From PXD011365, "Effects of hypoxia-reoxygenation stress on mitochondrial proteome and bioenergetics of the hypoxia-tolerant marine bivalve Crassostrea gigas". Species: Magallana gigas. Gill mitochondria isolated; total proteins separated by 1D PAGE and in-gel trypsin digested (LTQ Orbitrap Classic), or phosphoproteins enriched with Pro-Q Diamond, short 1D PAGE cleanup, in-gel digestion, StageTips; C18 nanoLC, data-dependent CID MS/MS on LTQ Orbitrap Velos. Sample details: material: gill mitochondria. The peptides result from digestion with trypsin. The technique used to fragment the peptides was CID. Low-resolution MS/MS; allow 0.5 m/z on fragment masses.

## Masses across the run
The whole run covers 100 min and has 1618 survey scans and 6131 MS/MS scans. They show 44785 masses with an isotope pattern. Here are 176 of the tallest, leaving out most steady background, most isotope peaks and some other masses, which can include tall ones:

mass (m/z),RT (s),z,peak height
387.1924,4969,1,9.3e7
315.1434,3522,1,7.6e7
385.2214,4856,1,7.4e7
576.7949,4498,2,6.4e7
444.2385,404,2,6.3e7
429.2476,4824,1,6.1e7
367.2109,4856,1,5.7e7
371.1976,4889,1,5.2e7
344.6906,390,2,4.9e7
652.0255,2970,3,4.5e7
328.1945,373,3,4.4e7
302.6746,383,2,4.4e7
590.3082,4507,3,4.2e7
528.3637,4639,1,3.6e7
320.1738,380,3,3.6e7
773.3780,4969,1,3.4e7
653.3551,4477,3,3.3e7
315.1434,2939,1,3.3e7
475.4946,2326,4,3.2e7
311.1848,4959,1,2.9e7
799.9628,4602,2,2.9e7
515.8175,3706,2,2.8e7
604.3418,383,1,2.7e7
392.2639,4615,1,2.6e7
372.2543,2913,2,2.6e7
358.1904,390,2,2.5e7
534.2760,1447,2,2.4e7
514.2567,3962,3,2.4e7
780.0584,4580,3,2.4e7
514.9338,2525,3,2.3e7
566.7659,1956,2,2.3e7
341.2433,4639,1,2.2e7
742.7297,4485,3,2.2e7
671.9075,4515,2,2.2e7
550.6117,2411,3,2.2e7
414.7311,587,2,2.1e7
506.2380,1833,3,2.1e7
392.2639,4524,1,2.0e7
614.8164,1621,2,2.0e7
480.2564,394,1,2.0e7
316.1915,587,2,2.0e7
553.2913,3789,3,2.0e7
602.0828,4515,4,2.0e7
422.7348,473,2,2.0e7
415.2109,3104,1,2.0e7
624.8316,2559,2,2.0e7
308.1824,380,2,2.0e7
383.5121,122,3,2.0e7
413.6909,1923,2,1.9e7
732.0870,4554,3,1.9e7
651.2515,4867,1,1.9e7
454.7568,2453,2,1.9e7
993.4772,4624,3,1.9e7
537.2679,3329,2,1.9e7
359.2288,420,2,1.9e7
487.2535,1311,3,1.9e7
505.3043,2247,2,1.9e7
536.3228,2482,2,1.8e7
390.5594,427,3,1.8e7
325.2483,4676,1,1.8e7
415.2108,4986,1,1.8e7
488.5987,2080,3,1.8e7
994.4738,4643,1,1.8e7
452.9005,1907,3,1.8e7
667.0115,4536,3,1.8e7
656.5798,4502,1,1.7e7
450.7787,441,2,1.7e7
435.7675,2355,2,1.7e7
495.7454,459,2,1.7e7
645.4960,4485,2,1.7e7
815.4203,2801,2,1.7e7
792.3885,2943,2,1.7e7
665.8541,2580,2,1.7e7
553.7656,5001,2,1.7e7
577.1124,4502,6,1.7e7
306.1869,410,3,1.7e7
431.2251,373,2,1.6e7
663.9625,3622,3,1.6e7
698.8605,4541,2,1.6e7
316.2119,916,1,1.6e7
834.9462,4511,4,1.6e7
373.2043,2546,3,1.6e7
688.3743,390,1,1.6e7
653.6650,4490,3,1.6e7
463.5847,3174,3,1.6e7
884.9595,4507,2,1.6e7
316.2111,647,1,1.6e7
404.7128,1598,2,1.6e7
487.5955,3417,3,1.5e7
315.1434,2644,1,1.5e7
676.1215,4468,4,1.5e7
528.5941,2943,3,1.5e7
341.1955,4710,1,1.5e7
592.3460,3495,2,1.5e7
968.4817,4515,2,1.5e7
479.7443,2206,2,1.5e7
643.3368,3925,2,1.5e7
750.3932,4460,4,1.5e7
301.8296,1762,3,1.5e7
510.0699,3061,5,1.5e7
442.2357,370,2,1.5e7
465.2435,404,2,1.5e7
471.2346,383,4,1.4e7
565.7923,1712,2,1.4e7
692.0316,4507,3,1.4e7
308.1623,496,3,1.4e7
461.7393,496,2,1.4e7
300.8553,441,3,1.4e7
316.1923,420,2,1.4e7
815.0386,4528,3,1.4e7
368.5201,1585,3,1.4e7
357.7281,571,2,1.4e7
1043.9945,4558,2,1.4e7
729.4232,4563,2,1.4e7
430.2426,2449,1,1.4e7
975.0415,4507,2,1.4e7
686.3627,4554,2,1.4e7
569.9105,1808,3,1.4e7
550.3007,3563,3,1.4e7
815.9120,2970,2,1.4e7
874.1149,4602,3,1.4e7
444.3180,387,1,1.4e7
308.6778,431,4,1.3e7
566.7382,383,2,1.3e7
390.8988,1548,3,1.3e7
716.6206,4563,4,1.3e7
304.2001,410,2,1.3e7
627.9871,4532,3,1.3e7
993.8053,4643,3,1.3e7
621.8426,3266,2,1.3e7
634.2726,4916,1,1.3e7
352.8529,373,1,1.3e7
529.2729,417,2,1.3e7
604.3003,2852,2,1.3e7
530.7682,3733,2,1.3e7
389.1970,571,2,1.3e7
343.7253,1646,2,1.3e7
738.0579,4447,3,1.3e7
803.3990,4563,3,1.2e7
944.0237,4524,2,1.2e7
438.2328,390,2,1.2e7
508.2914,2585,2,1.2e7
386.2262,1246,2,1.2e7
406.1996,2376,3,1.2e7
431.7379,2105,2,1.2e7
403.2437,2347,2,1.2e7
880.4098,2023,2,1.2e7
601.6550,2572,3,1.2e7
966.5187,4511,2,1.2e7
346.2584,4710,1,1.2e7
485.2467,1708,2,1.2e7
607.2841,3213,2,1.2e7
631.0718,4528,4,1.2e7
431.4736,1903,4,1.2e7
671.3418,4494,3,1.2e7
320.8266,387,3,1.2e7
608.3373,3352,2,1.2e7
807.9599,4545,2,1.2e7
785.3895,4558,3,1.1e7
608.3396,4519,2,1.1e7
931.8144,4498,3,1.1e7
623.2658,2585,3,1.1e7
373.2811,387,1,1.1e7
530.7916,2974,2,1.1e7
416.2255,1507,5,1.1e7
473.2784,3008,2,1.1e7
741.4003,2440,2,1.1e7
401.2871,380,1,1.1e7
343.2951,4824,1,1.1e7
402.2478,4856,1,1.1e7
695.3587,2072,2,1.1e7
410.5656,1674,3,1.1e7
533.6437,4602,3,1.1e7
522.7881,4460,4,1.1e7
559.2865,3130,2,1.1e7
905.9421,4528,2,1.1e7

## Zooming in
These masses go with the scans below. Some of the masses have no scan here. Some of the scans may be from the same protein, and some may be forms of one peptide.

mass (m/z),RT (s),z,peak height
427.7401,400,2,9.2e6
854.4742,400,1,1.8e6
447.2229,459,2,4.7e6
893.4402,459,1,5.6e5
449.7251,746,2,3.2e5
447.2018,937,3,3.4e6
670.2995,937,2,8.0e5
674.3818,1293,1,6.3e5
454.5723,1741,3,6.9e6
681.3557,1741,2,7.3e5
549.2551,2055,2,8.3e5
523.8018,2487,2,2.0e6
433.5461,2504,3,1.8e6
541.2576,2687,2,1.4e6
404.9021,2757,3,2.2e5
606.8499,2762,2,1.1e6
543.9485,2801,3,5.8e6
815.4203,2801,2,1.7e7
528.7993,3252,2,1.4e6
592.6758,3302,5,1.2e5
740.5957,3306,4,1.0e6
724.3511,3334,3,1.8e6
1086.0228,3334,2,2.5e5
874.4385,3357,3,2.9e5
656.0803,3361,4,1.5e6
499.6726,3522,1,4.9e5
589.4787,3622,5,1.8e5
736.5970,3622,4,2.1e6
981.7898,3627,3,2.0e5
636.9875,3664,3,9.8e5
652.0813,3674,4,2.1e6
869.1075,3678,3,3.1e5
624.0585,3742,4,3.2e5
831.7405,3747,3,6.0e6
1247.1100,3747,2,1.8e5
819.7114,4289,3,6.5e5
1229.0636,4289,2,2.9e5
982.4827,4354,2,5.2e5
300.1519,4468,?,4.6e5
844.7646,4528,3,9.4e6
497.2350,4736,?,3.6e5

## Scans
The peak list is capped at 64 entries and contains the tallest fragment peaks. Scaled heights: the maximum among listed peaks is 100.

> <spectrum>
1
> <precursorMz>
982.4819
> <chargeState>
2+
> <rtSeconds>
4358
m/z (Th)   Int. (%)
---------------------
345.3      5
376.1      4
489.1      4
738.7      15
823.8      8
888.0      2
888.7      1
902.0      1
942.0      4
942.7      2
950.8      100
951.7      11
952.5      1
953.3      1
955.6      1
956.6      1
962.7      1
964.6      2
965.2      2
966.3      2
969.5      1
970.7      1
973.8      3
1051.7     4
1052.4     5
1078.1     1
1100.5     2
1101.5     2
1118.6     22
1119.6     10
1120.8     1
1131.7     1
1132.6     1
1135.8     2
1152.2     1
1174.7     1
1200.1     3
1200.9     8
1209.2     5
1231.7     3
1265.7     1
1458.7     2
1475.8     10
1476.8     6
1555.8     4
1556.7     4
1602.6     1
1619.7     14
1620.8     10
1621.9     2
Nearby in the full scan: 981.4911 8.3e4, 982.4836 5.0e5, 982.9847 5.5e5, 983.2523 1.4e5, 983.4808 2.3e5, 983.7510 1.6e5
ID: (+42.01)-M(+15.99)EGLPFLPGNSFRDPTK
Estimated probability: 99%
Ion assignments:
ion	m/z
y10	1118.6
y13++	738.7
b14	1619.7
y10 M+1	1119.6
b14 M+1	1620.8
y13	1475.8
y15++	823.8
y3	345.3
b3	376.1
b4	489.1
y11	1231.7

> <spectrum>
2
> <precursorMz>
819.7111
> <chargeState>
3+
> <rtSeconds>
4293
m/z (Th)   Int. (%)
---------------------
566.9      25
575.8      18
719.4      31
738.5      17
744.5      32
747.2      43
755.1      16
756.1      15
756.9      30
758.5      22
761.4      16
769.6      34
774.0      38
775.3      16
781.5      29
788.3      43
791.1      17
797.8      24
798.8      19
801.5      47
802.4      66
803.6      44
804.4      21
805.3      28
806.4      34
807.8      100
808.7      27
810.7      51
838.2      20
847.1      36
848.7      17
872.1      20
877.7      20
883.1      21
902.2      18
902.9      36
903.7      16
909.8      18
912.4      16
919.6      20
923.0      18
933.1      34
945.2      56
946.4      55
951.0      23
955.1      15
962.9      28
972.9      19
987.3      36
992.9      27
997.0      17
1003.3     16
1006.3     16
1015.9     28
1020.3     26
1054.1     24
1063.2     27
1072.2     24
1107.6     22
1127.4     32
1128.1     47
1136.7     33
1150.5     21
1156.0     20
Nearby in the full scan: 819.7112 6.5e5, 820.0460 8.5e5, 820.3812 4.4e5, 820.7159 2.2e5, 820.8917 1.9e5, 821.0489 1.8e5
ID: NAFDWITATGETPSYQTGPSDAK
Estimated probability: 90%
Ion assignments:
ion	m/z
b6	747.2
y21++	1136.7
y14++	719.4
y16++	805.3
y20++ or b20++	1063.2
y11	1150.5
b22++	1156.0
b8	919.6
y11++	575.8
y18++	912.4

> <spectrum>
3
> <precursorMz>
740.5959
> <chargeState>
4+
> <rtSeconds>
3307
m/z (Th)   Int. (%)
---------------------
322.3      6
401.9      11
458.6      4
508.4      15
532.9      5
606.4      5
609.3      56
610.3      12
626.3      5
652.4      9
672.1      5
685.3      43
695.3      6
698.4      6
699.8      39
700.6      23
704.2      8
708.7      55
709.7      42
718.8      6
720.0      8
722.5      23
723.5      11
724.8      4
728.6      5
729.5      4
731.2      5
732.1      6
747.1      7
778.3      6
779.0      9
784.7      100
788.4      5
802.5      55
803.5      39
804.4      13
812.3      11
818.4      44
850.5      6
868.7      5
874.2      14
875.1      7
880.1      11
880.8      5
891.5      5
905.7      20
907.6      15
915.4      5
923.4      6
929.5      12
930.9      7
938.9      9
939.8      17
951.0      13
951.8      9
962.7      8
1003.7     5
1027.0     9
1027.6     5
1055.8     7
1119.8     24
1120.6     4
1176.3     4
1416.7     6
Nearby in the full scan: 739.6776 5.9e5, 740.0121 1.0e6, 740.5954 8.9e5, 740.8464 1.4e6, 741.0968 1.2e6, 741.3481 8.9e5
ID: ITHADGGSETIELNHSM(+15.99)NEGQITWFR
Estimated probability: 99%
Ion assignments:
ion	m/z
b22+++	784.7
y4	609.3
y13++ or b23+++	818.4
b19+++	685.3
b21++	1119.8
y5	722.5
b17++	905.7
y15++	939.8
y3	508.4
y7	907.6
y4 M+1	610.3
b25+++	929.5
y5 M+1	723.5
b7	652.4
b19++	1027.0
b20+++	704.2
b14++	720.0
b18++	962.7
b20++	1055.8
y2	322.3
y6	850.5
b15++	788.4
b12++	606.4
b22++	1176.3

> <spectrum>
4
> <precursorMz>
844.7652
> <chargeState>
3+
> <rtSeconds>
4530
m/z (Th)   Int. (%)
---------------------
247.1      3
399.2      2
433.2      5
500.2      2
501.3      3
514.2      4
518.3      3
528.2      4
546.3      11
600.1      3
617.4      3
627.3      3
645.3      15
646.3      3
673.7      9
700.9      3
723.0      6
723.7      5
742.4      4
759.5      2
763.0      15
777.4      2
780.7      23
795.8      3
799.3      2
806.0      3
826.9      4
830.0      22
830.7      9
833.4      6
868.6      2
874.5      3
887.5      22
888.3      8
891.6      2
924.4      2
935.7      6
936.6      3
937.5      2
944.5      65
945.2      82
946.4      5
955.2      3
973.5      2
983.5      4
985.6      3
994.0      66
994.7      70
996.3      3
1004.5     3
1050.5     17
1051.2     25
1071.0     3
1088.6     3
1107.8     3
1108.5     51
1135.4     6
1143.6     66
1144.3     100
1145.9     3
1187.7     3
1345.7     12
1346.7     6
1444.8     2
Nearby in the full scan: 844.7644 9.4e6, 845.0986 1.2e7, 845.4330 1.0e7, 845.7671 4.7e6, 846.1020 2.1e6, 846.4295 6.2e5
ID: FVADLVNDVDVPMIINATAHYSK
Estimated probability: 99%
Ion assignments:
ion	m/z
y18++	994.0
y21++	1143.6
y17++	944.5
y20++	1108.5
y14++	780.7
y16++	887.5
y15++	830.0
y19++	1050.5
y21+++	763.0
b6	645.3
y12	1345.7
b5	546.3
y12++	673.7
y13++	723.0
y12 M+1	1346.7
b4	433.2
b7-NH3	742.4
b5-H2O	528.2
b6 M+1	646.3
b11	1187.7
b6-H2O	627.3
y9	1004.5
b10	1088.6
b2	247.1
y8	891.6
y7	777.4
y13	1444.8
b9	973.5

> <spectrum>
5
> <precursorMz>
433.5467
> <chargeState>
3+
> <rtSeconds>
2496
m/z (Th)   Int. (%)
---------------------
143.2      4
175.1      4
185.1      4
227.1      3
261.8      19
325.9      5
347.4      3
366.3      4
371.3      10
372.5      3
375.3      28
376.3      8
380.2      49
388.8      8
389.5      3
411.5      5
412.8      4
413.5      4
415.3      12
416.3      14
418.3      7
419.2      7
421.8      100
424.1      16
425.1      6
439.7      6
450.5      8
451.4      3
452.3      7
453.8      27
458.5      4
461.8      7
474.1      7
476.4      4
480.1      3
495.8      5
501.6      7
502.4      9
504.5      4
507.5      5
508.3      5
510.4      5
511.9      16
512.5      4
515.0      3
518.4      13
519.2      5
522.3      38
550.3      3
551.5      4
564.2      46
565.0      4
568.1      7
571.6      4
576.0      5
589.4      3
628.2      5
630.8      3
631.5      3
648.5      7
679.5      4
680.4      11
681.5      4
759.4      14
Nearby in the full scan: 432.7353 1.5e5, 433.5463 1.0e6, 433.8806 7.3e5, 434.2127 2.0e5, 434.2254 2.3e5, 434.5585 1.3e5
ID: not identified

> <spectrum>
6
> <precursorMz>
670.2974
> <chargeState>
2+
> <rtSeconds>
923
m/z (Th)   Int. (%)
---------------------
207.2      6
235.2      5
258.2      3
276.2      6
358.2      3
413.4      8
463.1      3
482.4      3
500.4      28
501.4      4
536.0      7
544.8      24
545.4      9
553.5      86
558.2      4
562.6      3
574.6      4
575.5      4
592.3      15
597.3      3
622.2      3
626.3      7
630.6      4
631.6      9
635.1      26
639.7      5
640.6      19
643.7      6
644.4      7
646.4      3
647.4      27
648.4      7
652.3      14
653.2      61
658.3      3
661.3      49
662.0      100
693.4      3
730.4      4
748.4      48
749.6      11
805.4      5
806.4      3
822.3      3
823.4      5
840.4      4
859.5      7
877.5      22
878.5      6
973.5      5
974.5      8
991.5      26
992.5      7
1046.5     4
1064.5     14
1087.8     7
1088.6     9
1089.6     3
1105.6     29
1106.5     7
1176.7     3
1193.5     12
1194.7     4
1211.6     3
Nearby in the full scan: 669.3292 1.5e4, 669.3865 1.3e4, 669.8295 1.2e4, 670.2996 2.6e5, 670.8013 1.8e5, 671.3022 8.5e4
ID: AYNNETFSHEK
Estimated probability: 99%
Ion assignments:
ion	m/z
y9++	553.5
p-H2O++	661.3
y6	748.4
y9	1105.6
y4	500.4
y5	647.4
y10++	635.1
y8	991.5
y7	877.5
b5	592.3
b9	1064.5
b10	1193.5
y6 M+1	749.6
y9-NH3	1088.6
y8-NH3	974.5
y3	413.4
y9 M+1	1106.5
y8 M+1	992.5
y7-H2O	859.5
y5 M+1	648.4
a2	207.2
y2	276.2
y7 M+1	878.5
b2	235.2
b7-NH3	823.4
y8-H2O	973.5
y4 M+1	501.4
b7	840.4
y6-H2O	730.4
b9-H2O	1046.5
b10 M+1	1194.7
b7-H2O	822.3
y4-H2O	482.4
b4	463.1
b6	693.4
y2-H2O	258.2
y9-NH3 M+1	1089.6

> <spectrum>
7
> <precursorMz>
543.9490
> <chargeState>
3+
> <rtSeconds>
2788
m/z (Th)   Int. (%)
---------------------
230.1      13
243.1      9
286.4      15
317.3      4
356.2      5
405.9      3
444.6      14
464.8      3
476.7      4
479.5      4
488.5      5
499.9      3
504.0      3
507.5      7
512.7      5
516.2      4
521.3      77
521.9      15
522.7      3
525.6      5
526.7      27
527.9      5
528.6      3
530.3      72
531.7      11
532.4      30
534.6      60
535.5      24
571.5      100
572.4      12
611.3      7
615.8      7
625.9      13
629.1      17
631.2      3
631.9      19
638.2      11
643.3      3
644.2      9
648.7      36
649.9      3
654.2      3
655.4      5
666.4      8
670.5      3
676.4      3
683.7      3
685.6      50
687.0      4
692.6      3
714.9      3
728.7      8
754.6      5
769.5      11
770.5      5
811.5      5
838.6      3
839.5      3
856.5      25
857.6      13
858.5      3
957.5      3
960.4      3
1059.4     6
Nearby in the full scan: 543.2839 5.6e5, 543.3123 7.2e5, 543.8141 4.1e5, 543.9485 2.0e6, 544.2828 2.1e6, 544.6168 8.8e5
ID: NQLNGQFGTVPEVAR
Estimated probability: 90%
Ion assignments:
ion	m/z
y5	571.5
b10-H2O++	521.3
b10++	530.3
y12-H2O++	629.1
y5++	286.4
y5 M+1	572.4
y12++ or b6-NH3	638.2
b2	243.1
b10	1059.4
y9++	488.5
b3	356.2
b6	655.4
b9	960.4
b12++	643.3
y6	670.5

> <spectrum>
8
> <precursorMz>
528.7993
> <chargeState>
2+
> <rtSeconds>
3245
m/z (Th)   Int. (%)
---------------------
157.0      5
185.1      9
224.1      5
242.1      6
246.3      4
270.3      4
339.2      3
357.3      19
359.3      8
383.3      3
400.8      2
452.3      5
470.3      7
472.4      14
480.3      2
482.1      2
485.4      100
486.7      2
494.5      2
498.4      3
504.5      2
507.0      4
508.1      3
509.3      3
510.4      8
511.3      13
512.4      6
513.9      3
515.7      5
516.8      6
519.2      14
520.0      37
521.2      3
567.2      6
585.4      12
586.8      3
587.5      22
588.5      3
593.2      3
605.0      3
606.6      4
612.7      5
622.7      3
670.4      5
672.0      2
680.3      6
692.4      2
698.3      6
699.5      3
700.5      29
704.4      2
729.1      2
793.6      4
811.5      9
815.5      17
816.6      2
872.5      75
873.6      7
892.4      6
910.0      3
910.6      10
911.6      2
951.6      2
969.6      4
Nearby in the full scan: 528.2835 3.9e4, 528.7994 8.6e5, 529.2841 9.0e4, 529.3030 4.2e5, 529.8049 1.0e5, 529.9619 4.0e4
ID: SPGDLDILVK
Estimated probability: 99%
Ion assignments:
ion	m/z
y9++	485.4
y8	872.5
p-H2O++	520.0
y6	700.5
y5	587.5
b4	357.3
y7	815.5
y4	472.4
b6	585.4
b9	910.6
b2	185.1
b8	811.5
y3	359.3
b5	470.3
y8 M+1	873.6
b7	698.3
b7-H2O	680.3
b3	242.1
b6-H2O	567.2
b3-H2O	224.1
a7	670.4
b5-H2O	452.3
y2	246.3
y9	969.6
b7 M+1	699.5
y5 M+1	588.5
b4-H2O	339.2
y9-H2O	951.6
y7 M+1	816.6
b9 M+1	911.6

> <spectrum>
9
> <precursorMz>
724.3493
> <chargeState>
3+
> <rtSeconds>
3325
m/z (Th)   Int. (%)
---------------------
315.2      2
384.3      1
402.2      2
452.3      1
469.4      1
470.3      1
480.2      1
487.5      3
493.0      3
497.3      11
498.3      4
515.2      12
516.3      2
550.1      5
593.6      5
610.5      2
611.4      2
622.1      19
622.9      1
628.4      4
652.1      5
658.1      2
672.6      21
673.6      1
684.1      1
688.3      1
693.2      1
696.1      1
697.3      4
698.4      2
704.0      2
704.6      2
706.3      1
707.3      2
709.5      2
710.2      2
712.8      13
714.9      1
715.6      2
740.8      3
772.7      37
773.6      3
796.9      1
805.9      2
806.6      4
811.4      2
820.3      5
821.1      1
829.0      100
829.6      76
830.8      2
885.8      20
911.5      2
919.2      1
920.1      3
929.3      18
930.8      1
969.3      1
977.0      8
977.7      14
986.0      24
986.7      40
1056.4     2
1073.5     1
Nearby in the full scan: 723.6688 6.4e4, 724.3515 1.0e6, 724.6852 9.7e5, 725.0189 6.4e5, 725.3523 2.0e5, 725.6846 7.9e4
ID: AENSIISLTGSNPLHDEAM(+15.99)R
Estimated probability: 99%
Ion assignments:
ion	m/z
y15++	829.0
y14++	772.7
y18++	986.0
y12++	672.6
y16++	885.8
y11++	622.1
y17++ or b9	929.3
b5	515.2
b5-H2O	497.3
y10++	593.6
b7-H2O	697.3
b6	628.4
b6-H2O	610.5
b4	402.2
b3	315.2
b9-H2O	911.5
b7-H2O M+1	698.4
b5 M+1	516.3

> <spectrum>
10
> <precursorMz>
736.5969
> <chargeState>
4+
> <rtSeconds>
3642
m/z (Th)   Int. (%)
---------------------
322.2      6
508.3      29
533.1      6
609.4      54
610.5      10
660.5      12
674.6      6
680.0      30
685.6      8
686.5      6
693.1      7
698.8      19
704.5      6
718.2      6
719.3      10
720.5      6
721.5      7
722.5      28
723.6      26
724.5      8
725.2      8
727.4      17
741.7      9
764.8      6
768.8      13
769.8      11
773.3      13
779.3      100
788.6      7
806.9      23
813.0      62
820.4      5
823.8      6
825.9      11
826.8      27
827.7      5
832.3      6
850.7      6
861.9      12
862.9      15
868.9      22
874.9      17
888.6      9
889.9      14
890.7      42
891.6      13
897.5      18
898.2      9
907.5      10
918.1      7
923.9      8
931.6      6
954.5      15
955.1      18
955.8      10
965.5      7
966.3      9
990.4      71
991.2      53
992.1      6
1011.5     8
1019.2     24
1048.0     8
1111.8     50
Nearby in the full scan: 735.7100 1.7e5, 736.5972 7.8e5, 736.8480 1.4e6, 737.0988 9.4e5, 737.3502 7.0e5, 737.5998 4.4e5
Compared with scan 3, this peptide measures about 16.00 Da lighter. Shared peaks include scan 3's b15++, y2, y3, y4, y5, y6 and y7. Moved by the same mass, divided by the ion's charge: scan 3's b17++ to 897.5, b18++ to 954.5, b19++ to 1019.2, b19+++ to 680.0, b20++ to 1048.0.
ID: ITHADGGSETIELNHSMNEGQITWFR
Estimated probability: 99%
Ion assignments:
ion	m/z
b22+++	779.3
b23+++	813.0
y4	609.4
b21++	1111.8
b19+++	680.0
y3	508.3
y5	722.5
b19++	1019.2
b20+++	698.8
b17++	897.5
b24+++	874.9
b18++	954.5
y7	907.5
y4 M+1	610.5
b17-H2O++	888.6
b21+++	741.7
b20++	1048.0
b8-H2O	721.5
b15++	788.6
y6	850.7
y2	322.2
y15++	931.6
y5-H2O	704.5

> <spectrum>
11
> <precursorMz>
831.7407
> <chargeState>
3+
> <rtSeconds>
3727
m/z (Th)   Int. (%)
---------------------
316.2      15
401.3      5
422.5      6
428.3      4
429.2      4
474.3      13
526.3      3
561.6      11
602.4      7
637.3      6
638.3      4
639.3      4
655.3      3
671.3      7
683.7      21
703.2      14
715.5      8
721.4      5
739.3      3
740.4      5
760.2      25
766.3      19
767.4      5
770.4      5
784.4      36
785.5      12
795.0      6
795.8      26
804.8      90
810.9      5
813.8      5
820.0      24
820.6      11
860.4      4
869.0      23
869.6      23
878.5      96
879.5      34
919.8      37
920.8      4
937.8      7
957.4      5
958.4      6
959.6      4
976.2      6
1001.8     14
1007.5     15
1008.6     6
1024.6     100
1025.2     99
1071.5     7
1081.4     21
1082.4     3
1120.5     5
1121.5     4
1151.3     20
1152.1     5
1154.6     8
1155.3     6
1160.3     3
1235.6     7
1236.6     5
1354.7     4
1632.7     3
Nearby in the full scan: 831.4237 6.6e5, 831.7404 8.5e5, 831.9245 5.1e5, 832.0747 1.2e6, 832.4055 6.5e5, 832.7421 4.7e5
ID: QGM(+15.99)LPLTFANPADYDKIQPSDR
Estimated probability: 99%
Ion assignments:
ion	m/z
y18++	1024.6
y16++	919.8
y14++	795.8
y13++	760.2
y15++	869.0
y18+++	683.7
y19++	1081.4
b21-H2O++	1151.3
b3-NH3	316.2
y12++	703.2
y4	474.3
y9++	561.6
y6	715.5
y20++	1154.6
b10-H2O	1071.5
y5	602.4
y7++	422.5
y17++	976.2
b9-H2O	957.4
b7-NH3	740.4
b6-NH3	639.3
b4-H2O	428.3
b13-H2O	1354.7
b5-NH3	526.3
b7-H2O	739.3
b21++	1160.3
b15-H2O	1632.7

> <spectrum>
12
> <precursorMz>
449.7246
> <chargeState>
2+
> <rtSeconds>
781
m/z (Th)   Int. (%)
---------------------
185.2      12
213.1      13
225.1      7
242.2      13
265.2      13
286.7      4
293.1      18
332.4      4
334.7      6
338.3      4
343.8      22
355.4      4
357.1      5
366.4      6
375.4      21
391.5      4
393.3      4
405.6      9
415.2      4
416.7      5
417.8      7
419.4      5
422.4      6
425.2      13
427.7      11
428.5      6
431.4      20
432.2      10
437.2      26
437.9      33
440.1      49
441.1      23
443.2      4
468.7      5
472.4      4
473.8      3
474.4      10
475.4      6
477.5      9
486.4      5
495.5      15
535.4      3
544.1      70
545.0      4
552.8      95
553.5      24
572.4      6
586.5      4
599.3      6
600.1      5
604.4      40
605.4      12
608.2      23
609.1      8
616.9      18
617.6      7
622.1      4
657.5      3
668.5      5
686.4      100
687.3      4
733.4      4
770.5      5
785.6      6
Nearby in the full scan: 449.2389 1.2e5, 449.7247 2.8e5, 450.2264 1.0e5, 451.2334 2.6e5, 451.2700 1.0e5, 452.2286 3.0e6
ID: LVNM(+15.99)SYR
Estimated probability: 95%
Ion assignments:
ion	m/z
y5	686.4
y5++	343.8
b2	213.1
y3	425.2
a2	185.2
b4	474.4
y4	572.4
y2	338.3
y5 M+1	687.3

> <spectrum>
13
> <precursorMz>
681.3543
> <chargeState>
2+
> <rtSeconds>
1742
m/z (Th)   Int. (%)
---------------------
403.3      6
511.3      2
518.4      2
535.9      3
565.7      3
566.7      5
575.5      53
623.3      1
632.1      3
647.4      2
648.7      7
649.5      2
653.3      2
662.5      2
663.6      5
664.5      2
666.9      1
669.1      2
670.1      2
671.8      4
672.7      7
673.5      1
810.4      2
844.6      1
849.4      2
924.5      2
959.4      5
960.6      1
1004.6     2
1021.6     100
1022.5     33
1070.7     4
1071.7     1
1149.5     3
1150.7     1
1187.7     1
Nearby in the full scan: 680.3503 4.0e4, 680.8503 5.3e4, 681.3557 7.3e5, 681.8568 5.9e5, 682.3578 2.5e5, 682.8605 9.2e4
ID: VLKPNYEDVER
Estimated probability: 99%
Ion assignments:
ion	m/z
y8	1021.6
y9++	575.5
y8 M+1	1022.5
y3	403.3
b8	959.4
y10++	632.1
y9	1149.5
y6	810.4
y4	518.4
y5	647.4
y8++	511.3
b10	1187.7
y9 M+1	1150.7
b7	844.6

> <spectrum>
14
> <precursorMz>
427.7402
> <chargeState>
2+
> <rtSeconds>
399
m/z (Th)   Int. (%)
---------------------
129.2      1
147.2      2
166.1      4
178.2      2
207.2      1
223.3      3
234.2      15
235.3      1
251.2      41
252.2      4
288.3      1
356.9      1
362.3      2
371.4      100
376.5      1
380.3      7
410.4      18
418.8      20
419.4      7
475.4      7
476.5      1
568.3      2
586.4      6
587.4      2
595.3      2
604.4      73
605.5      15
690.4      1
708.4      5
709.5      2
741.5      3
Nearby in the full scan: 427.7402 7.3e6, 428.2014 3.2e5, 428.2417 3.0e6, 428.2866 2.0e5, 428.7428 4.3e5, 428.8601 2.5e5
ID: IHETNLK
Estimated probability: 90%
Ion assignments:
ion	m/z
y6++	371.4
y5	604.4
b2	251.2
p-H2O++	418.8
b2-NH3	234.2
y5 M+1	605.5
y4	475.4
b3	380.3
y5-H2O	586.4
b6	708.4
a2	223.3
y6	741.5
b3-H2O	362.3
b5	595.3
b6 M+1	709.5
y1	147.2
y4 M+1	476.5

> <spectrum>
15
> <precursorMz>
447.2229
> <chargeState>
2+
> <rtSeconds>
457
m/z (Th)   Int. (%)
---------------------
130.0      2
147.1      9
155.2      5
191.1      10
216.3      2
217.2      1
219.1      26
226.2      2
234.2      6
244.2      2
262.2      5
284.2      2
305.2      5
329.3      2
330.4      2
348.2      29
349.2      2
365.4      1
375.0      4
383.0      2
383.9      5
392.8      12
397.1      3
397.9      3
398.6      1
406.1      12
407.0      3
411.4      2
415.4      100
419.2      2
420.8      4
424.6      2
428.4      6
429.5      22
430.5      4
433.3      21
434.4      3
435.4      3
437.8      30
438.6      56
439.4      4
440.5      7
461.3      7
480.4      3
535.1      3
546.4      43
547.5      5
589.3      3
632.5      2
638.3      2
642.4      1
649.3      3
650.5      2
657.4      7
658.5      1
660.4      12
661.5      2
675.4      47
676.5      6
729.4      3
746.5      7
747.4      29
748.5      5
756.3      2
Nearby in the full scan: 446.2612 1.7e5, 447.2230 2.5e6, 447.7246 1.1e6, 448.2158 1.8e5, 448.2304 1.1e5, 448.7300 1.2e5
ID: M(+15.99)AELKASQ
Estimated probability: 99%
Ion assignments:
ion	m/z
p-H2O++	438.6
y6	675.4
y5	546.4
b3	348.2
b7	747.4
b2	219.1
y4	433.3
b6	660.4
a2	191.1
y1	147.1
y7	746.5
y6-H2O	657.4
b4	461.3
y6 M+1	676.5
y2	234.2
y5 M+1	547.5
b7 M+1	748.5
y3	305.2
b5	589.3
y4 M+1	434.4
b6 M+1	661.5

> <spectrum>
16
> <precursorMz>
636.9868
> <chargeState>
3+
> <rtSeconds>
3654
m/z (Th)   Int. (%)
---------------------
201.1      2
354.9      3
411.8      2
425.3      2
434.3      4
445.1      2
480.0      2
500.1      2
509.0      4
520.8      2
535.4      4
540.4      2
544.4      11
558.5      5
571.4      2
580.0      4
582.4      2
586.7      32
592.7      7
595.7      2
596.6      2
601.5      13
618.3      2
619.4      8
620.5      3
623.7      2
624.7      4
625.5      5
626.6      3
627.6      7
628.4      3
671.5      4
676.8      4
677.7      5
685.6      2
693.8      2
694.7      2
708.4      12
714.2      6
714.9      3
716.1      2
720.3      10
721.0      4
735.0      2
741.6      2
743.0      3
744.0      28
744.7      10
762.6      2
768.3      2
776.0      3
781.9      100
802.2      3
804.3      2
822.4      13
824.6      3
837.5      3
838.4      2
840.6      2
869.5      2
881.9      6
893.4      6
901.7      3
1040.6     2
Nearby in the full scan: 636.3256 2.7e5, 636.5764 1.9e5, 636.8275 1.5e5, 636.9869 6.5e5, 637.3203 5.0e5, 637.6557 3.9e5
ID: KQGMLPLTFANPADYDK
Estimated probability: 99%
Ion assignments:
ion	m/z
y7	822.4
b11++	601.5
y6	708.4
b10++	544.4
y8	893.4
b5	558.5
b9++	509.0
b15++	824.6
b14++	743.0
y9++	520.8
b4	445.1
b8	869.5
y9	1040.6

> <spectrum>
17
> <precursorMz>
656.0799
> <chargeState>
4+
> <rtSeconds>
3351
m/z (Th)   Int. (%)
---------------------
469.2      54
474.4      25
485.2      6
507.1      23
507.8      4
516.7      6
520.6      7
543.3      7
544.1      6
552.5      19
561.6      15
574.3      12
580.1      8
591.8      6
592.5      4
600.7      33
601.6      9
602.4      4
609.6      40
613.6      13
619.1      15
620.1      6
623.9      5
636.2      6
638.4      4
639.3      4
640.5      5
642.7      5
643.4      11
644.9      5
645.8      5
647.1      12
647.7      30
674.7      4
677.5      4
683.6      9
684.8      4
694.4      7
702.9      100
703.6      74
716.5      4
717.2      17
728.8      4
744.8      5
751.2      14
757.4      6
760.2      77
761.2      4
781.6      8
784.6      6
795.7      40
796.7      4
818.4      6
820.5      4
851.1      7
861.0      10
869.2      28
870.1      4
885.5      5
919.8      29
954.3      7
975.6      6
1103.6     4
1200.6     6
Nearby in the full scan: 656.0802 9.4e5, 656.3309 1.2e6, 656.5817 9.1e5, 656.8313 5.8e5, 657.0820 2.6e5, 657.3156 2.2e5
Compared with scan 11, this peptide measures about 128.09 Da heavier. Shared peaks include scan 11's y4, y9++, y12++, y13++, y14++, y15++, y16++ and y18+++.
ID: KQGM(+15.99)LPLTFANPADYDKIQPSDR
Estimated probability: 99%
Ion assignments:
ion	m/z
y12++	702.9
y13++	760.2
y12+++	469.2
b11++	609.6
y14++	795.7
y16++	919.8
y15++	869.2
y4	474.4
y13+++	507.1
b10++	552.5
y9++	561.6
y10++	619.1
y16+++	613.6
b5	574.3
a6	643.4
y18+++	683.6
b7	784.6
b8	885.5

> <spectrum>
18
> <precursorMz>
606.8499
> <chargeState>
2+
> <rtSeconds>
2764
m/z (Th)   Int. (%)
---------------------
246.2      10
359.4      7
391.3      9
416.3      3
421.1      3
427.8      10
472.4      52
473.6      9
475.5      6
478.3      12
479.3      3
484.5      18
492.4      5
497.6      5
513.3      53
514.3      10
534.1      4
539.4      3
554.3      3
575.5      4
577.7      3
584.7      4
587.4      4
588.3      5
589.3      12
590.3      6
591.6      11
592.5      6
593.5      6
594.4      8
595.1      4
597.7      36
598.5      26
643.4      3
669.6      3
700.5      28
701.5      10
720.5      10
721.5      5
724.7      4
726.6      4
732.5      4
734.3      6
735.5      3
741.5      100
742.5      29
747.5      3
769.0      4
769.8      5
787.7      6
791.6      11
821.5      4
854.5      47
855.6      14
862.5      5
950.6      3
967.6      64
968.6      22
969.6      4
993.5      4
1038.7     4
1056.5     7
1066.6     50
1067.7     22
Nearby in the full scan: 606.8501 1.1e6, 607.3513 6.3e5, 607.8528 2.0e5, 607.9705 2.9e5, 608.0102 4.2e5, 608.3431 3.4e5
Relative to scan 8, the neutral mass is about 156.10 Da heavier. The peaks in common include that scan's y2, y3, y4, y5 and y6. Shifted by that mass: that scan's b4 to 513.3 (b5 here), b6 to 741.5 (b7 here), b7 to 854.5 (b8 here), b8 to 967.6 (b9 here), b9 to 1066.6 (b10 here).
ID: RSPGDLDILVK
Estimated probability: 99%
Ion assignments:
ion	m/z
b7	741.5
b9	967.6
b5	513.3
y4	472.4
b10	1066.6
b8	854.5
p-H2O++	597.7
b7 M+1	742.5
y6	700.5
b9 M+1	968.6
b10 M+1	1067.7
b9++	484.5
b5 M+1	514.3
y6 M+1	701.5
b8++ or y8-H2O++	427.8
y2	246.2
y4 M+1	473.6
y3	359.4
y5	587.4
b9-NH3	950.6

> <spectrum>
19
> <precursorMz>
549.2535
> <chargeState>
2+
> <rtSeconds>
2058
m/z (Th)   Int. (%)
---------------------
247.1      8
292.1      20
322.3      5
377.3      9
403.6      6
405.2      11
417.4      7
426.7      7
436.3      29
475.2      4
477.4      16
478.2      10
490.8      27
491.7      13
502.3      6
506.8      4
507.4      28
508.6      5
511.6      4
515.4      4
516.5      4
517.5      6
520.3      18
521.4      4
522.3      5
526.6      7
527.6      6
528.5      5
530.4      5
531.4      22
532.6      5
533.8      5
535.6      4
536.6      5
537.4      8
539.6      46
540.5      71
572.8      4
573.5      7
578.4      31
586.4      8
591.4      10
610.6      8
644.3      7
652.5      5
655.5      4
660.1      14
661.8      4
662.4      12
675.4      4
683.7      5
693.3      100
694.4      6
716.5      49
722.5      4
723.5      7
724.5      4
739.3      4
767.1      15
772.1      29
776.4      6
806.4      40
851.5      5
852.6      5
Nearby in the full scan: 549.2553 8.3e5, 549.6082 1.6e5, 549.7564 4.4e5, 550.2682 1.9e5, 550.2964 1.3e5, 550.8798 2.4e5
ID: SGFIDAANM(+15.99)R
Estimated probability: 99%
Ion assignments:
ion	m/z
y6	693.3
p-H2O++	540.5
y7	806.4
y5	578.4
y3	436.3
y4	507.4
b3	292.1
b5	520.3
y8++	477.4
b7	662.4
b4	405.2
b6	591.4
a4	377.3
b7-H2O	644.3
b5-H2O	502.3
y6 M+1	694.4
b8	776.4
y4 M+1	508.6
y2	322.3
b5 M+1	521.4
y6-H2O	675.4

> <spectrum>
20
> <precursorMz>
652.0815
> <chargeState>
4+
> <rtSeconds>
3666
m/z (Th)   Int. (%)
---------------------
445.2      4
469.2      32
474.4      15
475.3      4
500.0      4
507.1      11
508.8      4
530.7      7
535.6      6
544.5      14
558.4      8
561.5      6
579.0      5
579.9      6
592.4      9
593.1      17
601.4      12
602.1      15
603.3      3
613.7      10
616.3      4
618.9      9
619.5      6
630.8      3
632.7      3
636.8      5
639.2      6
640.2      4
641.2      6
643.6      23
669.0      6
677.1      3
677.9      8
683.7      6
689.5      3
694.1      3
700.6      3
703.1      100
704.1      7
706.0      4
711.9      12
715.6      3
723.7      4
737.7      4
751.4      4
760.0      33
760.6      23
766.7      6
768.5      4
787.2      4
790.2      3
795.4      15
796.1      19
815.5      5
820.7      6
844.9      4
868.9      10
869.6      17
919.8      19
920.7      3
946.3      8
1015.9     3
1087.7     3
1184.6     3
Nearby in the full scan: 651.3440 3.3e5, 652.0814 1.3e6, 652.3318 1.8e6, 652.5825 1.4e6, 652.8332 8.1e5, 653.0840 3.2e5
Relative to scan 17, this peptide measures about 15.99 Da lighter. Recurring here: that scan's y12++, y12+++, y13++, y13+++, y14++, y15++, y16++ and y16+++. Moved by the same mass, divided by the ion's charge: that scan's b5 to 558.4, b7 to 768.5, b8 to 869.6, b10++ to 544.5, b11++ to 601.4.
ID: KQGMLPLTFANPADYDKIQPSDR
Estimated probability: 99%
Ion assignments:
ion	m/z
y12++	703.1
y13++	760.0
y12+++	469.2
y16++	919.8
b8	869.6
y4	474.4
y14++	795.4
b10++	544.5
b11++	601.4
y13+++	507.1
y15++	868.9
y16+++	613.7
y10++	618.9
b11-H2O++	592.4
b5	558.4
b17++	946.3
b4	445.2
b7	768.5
y4 M+1	475.3
b10	1087.7
y6	715.6

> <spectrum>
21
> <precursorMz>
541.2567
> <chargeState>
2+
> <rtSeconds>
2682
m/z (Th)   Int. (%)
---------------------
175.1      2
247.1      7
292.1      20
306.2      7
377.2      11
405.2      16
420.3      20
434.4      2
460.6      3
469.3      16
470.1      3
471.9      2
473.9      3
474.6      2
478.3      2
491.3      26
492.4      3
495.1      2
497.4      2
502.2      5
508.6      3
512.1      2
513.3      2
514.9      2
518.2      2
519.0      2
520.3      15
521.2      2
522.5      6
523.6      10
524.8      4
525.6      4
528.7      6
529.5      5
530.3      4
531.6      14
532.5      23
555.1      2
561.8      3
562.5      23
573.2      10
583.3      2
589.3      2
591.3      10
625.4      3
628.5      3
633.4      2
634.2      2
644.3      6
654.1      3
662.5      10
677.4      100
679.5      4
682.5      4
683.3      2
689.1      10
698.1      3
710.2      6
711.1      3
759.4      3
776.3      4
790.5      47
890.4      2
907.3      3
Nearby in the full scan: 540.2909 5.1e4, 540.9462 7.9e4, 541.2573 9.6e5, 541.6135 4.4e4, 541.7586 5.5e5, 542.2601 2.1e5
Against scan 19, the neutral mass is about 15.99 Da lighter. The peaks in common include that scan's b3, b4, b5, b6, b7 and b8. Moved by the same mass: scan 19's y2 to 306.2, y3 to 420.3, y4 to 491.3, y5 to 562.5, y6 to 677.4.
ID: SGFIDAANMR
Estimated probability: 99%
Ion assignments:
ion	m/z
y6	677.4
y7	790.5
y4	491.3
p-H2O++	532.5
y5	562.5
y3	420.3
b3	292.1
b4	405.2
y8++	469.3
b5	520.3
a4	377.2
b7	662.5
b6-H2O	573.2
b6	591.3
y2	306.2
b7-H2O	644.3
b8	776.3
b9	907.3
b8-NH3	759.4
b9-NH3	890.4
y1	175.1
b5 M+1	521.2

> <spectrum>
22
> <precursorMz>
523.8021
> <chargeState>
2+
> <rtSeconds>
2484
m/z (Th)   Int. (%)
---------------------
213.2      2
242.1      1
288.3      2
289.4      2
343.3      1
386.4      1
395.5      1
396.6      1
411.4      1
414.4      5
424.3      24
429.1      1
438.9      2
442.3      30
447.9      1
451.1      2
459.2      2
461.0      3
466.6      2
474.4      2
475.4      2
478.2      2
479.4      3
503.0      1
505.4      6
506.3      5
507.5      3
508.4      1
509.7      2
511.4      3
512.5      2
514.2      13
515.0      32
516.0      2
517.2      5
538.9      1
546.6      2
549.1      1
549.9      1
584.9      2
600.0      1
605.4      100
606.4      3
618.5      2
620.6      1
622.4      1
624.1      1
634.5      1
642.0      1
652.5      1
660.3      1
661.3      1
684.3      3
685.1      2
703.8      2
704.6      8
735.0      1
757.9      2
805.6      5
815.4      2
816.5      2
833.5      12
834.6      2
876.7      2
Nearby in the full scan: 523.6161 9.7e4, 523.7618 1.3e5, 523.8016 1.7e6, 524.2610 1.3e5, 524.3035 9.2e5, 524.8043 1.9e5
ID: LGATVPIYGR
Estimated probability: 99%
Ion assignments:
ion	m/z
y5	605.4
p-H2O++	515.0
b5	442.3
b5-H2O	424.3
y6	704.6
y7	805.6
a5	414.4
y5 M+1	606.4
a6	511.4
b8	815.4

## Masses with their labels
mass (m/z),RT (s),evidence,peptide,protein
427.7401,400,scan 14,IHETNLK,"Aconitate hydratase, mitochondrial (A0A8W8JSN8)"
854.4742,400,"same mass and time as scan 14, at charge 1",IHETNLK,"Aconitate hydratase, mitochondrial (A0A8W8JSN8)"
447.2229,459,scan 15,M(+15.99)AELKASQ,"Aconitate hydratase, mitochondrial (A0A8W8JSN8)"
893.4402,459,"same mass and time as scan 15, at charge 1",M(+15.99)AELKASQ,"Aconitate hydratase, mitochondrial (A0A8W8JSN8)"
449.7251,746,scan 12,LVNM(+15.99)SYR,Threonine synthase-like 1 (K1PRV2)
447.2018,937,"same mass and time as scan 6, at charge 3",AYNNETFSHEK,Threonine synthase-like 1 (K1PRV2)
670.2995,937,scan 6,AYNNETFSHEK,Threonine synthase-like 1 (K1PRV2)
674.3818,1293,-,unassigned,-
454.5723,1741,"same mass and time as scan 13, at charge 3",VLKPNYEDVER,Threonine synthase-like 1 (K1PRV2)
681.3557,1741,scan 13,VLKPNYEDVER,Threonine synthase-like 1 (K1PRV2)
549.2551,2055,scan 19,SGFIDAANM(+15.99)R,EF-hand domain-containing protein 1 (K1Q894)
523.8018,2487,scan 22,LGATVPIYGR,EF-hand domain-containing protein 1 (K1Q894)
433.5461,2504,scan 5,unassigned,-
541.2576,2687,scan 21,SGFIDAANMR,EF-hand domain-containing protein 1 (K1Q894)
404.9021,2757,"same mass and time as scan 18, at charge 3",RSPGDLDILVK,EF-hand domain-containing protein 1 (K1Q894)
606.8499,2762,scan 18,RSPGDLDILVK,EF-hand domain-containing protein 1 (K1Q894)
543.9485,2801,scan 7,NQLNGQFGTVPEVAR,"Aconitate hydratase, mitochondrial (A0A8W8JSN8)"
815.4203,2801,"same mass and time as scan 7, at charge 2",NQLNGQFGTVPEVAR,"Aconitate hydratase, mitochondrial (A0A8W8JSN8)"
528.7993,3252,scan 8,SPGDLDILVK,EF-hand domain-containing protein 1 (K1Q894)
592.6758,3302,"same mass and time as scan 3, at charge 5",ITHADGGSETIELNHSM(+15.99)NEGQITWFR,"Aconitate hydratase, mitochondrial (A0A8W8JSN8)"
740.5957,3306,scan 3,ITHADGGSETIELNHSM(+15.99)NEGQITWFR,"Aconitate hydratase, mitochondrial (A0A8W8JSN8)"
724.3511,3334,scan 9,AENSIISLTGSNPLHDEAM(+15.99)R,Threonine synthase-like 1 (K1PRV2)
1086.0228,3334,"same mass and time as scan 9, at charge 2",AENSIISLTGSNPLHDEAM(+15.99)R,Threonine synthase-like 1 (K1PRV2)
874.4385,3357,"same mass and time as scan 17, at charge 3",KQGM(+15.99)LPLTFANPADYDKIQPSDR,"Aconitate hydratase, mitochondrial (A0A8W8JSN8)"
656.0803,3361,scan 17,KQGM(+15.99)LPLTFANPADYDKIQPSDR,"Aconitate hydratase, mitochondrial (A0A8W8JSN8)"
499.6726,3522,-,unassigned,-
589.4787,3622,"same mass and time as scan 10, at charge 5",ITHADGGSETIELNHSMNEGQITWFR,"Aconitate hydratase, mitochondrial (A0A8W8JSN8)"
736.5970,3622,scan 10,ITHADGGSETIELNHSMNEGQITWFR,"Aconitate hydratase, mitochondrial (A0A8W8JSN8)"
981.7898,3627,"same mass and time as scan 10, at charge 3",ITHADGGSETIELNHSMNEGQITWFR,"Aconitate hydratase, mitochondrial (A0A8W8JSN8)"
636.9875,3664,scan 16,KQGMLPLTFANPADYDK,"Aconitate hydratase, mitochondrial (A0A8W8JSN8)"
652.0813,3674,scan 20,KQGMLPLTFANPADYDKIQPSDR,"Aconitate hydratase, mitochondrial (A0A8W8JSN8)"
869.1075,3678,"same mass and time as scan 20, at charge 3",KQGMLPLTFANPADYDKIQPSDR,"Aconitate hydratase, mitochondrial (A0A8W8JSN8)"
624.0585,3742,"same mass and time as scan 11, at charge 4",QGM(+15.99)LPLTFANPADYDKIQPSDR,"Aconitate hydratase, mitochondrial (A0A8W8JSN8)"
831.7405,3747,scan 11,QGM(+15.99)LPLTFANPADYDKIQPSDR,"Aconitate hydratase, mitochondrial (A0A8W8JSN8)"
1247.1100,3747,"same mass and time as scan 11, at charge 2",QGM(+15.99)LPLTFANPADYDKIQPSDR,"Aconitate hydratase, mitochondrial (A0A8W8JSN8)"
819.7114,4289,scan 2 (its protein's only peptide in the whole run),NAFDWITATGETPSYQTGPSDAK,Metalloendopeptidase (A0A8W8NQB1) (rests on one peptide)
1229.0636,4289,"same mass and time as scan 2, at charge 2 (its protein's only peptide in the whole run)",NAFDWITATGETPSYQTGPSDAK,Metalloendopeptidase (A0A8W8NQB1) (rests on one peptide)
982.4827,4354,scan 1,(+42.01)-M(+15.99)EGLPFLPGNSFRDPTK,EF-hand domain-containing protein 1 (K1Q894)
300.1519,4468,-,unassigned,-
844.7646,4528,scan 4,FVADLVNDVDVPMIINATAHYSK,Threonine synthase-like 1 (K1PRV2)
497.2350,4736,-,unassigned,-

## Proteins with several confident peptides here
- Scans 1, 8, 18, 19, 21 and 22: 5 peptides of EF-hand domain-containing protein 1 (CGI_10004771, K1Q894, Magallana gigas). These scans cover residues 1-17, 328-337, 551-561 and 590-599 of its 641 residues.
- Scans 3, 7, 10, 11, 14, 15, 16, 17 and 20: 7 peptides of Aconitate hydratase, mitochondrial (A0A8W8JSN8, Magallana gigas). These scans cover residues 635-649, 695-724, 743-768 and 776-783 of its 783 residues.
- Scans 4, 6, 9, 12 and 13: 5 peptides of Threonine synthase-like 1 (CGI_10009616, K1PRV2, Magallana gigas). These scans cover residues 279-298, 434-440, 468-478, 804-826 and 879-889 of its 898 residues.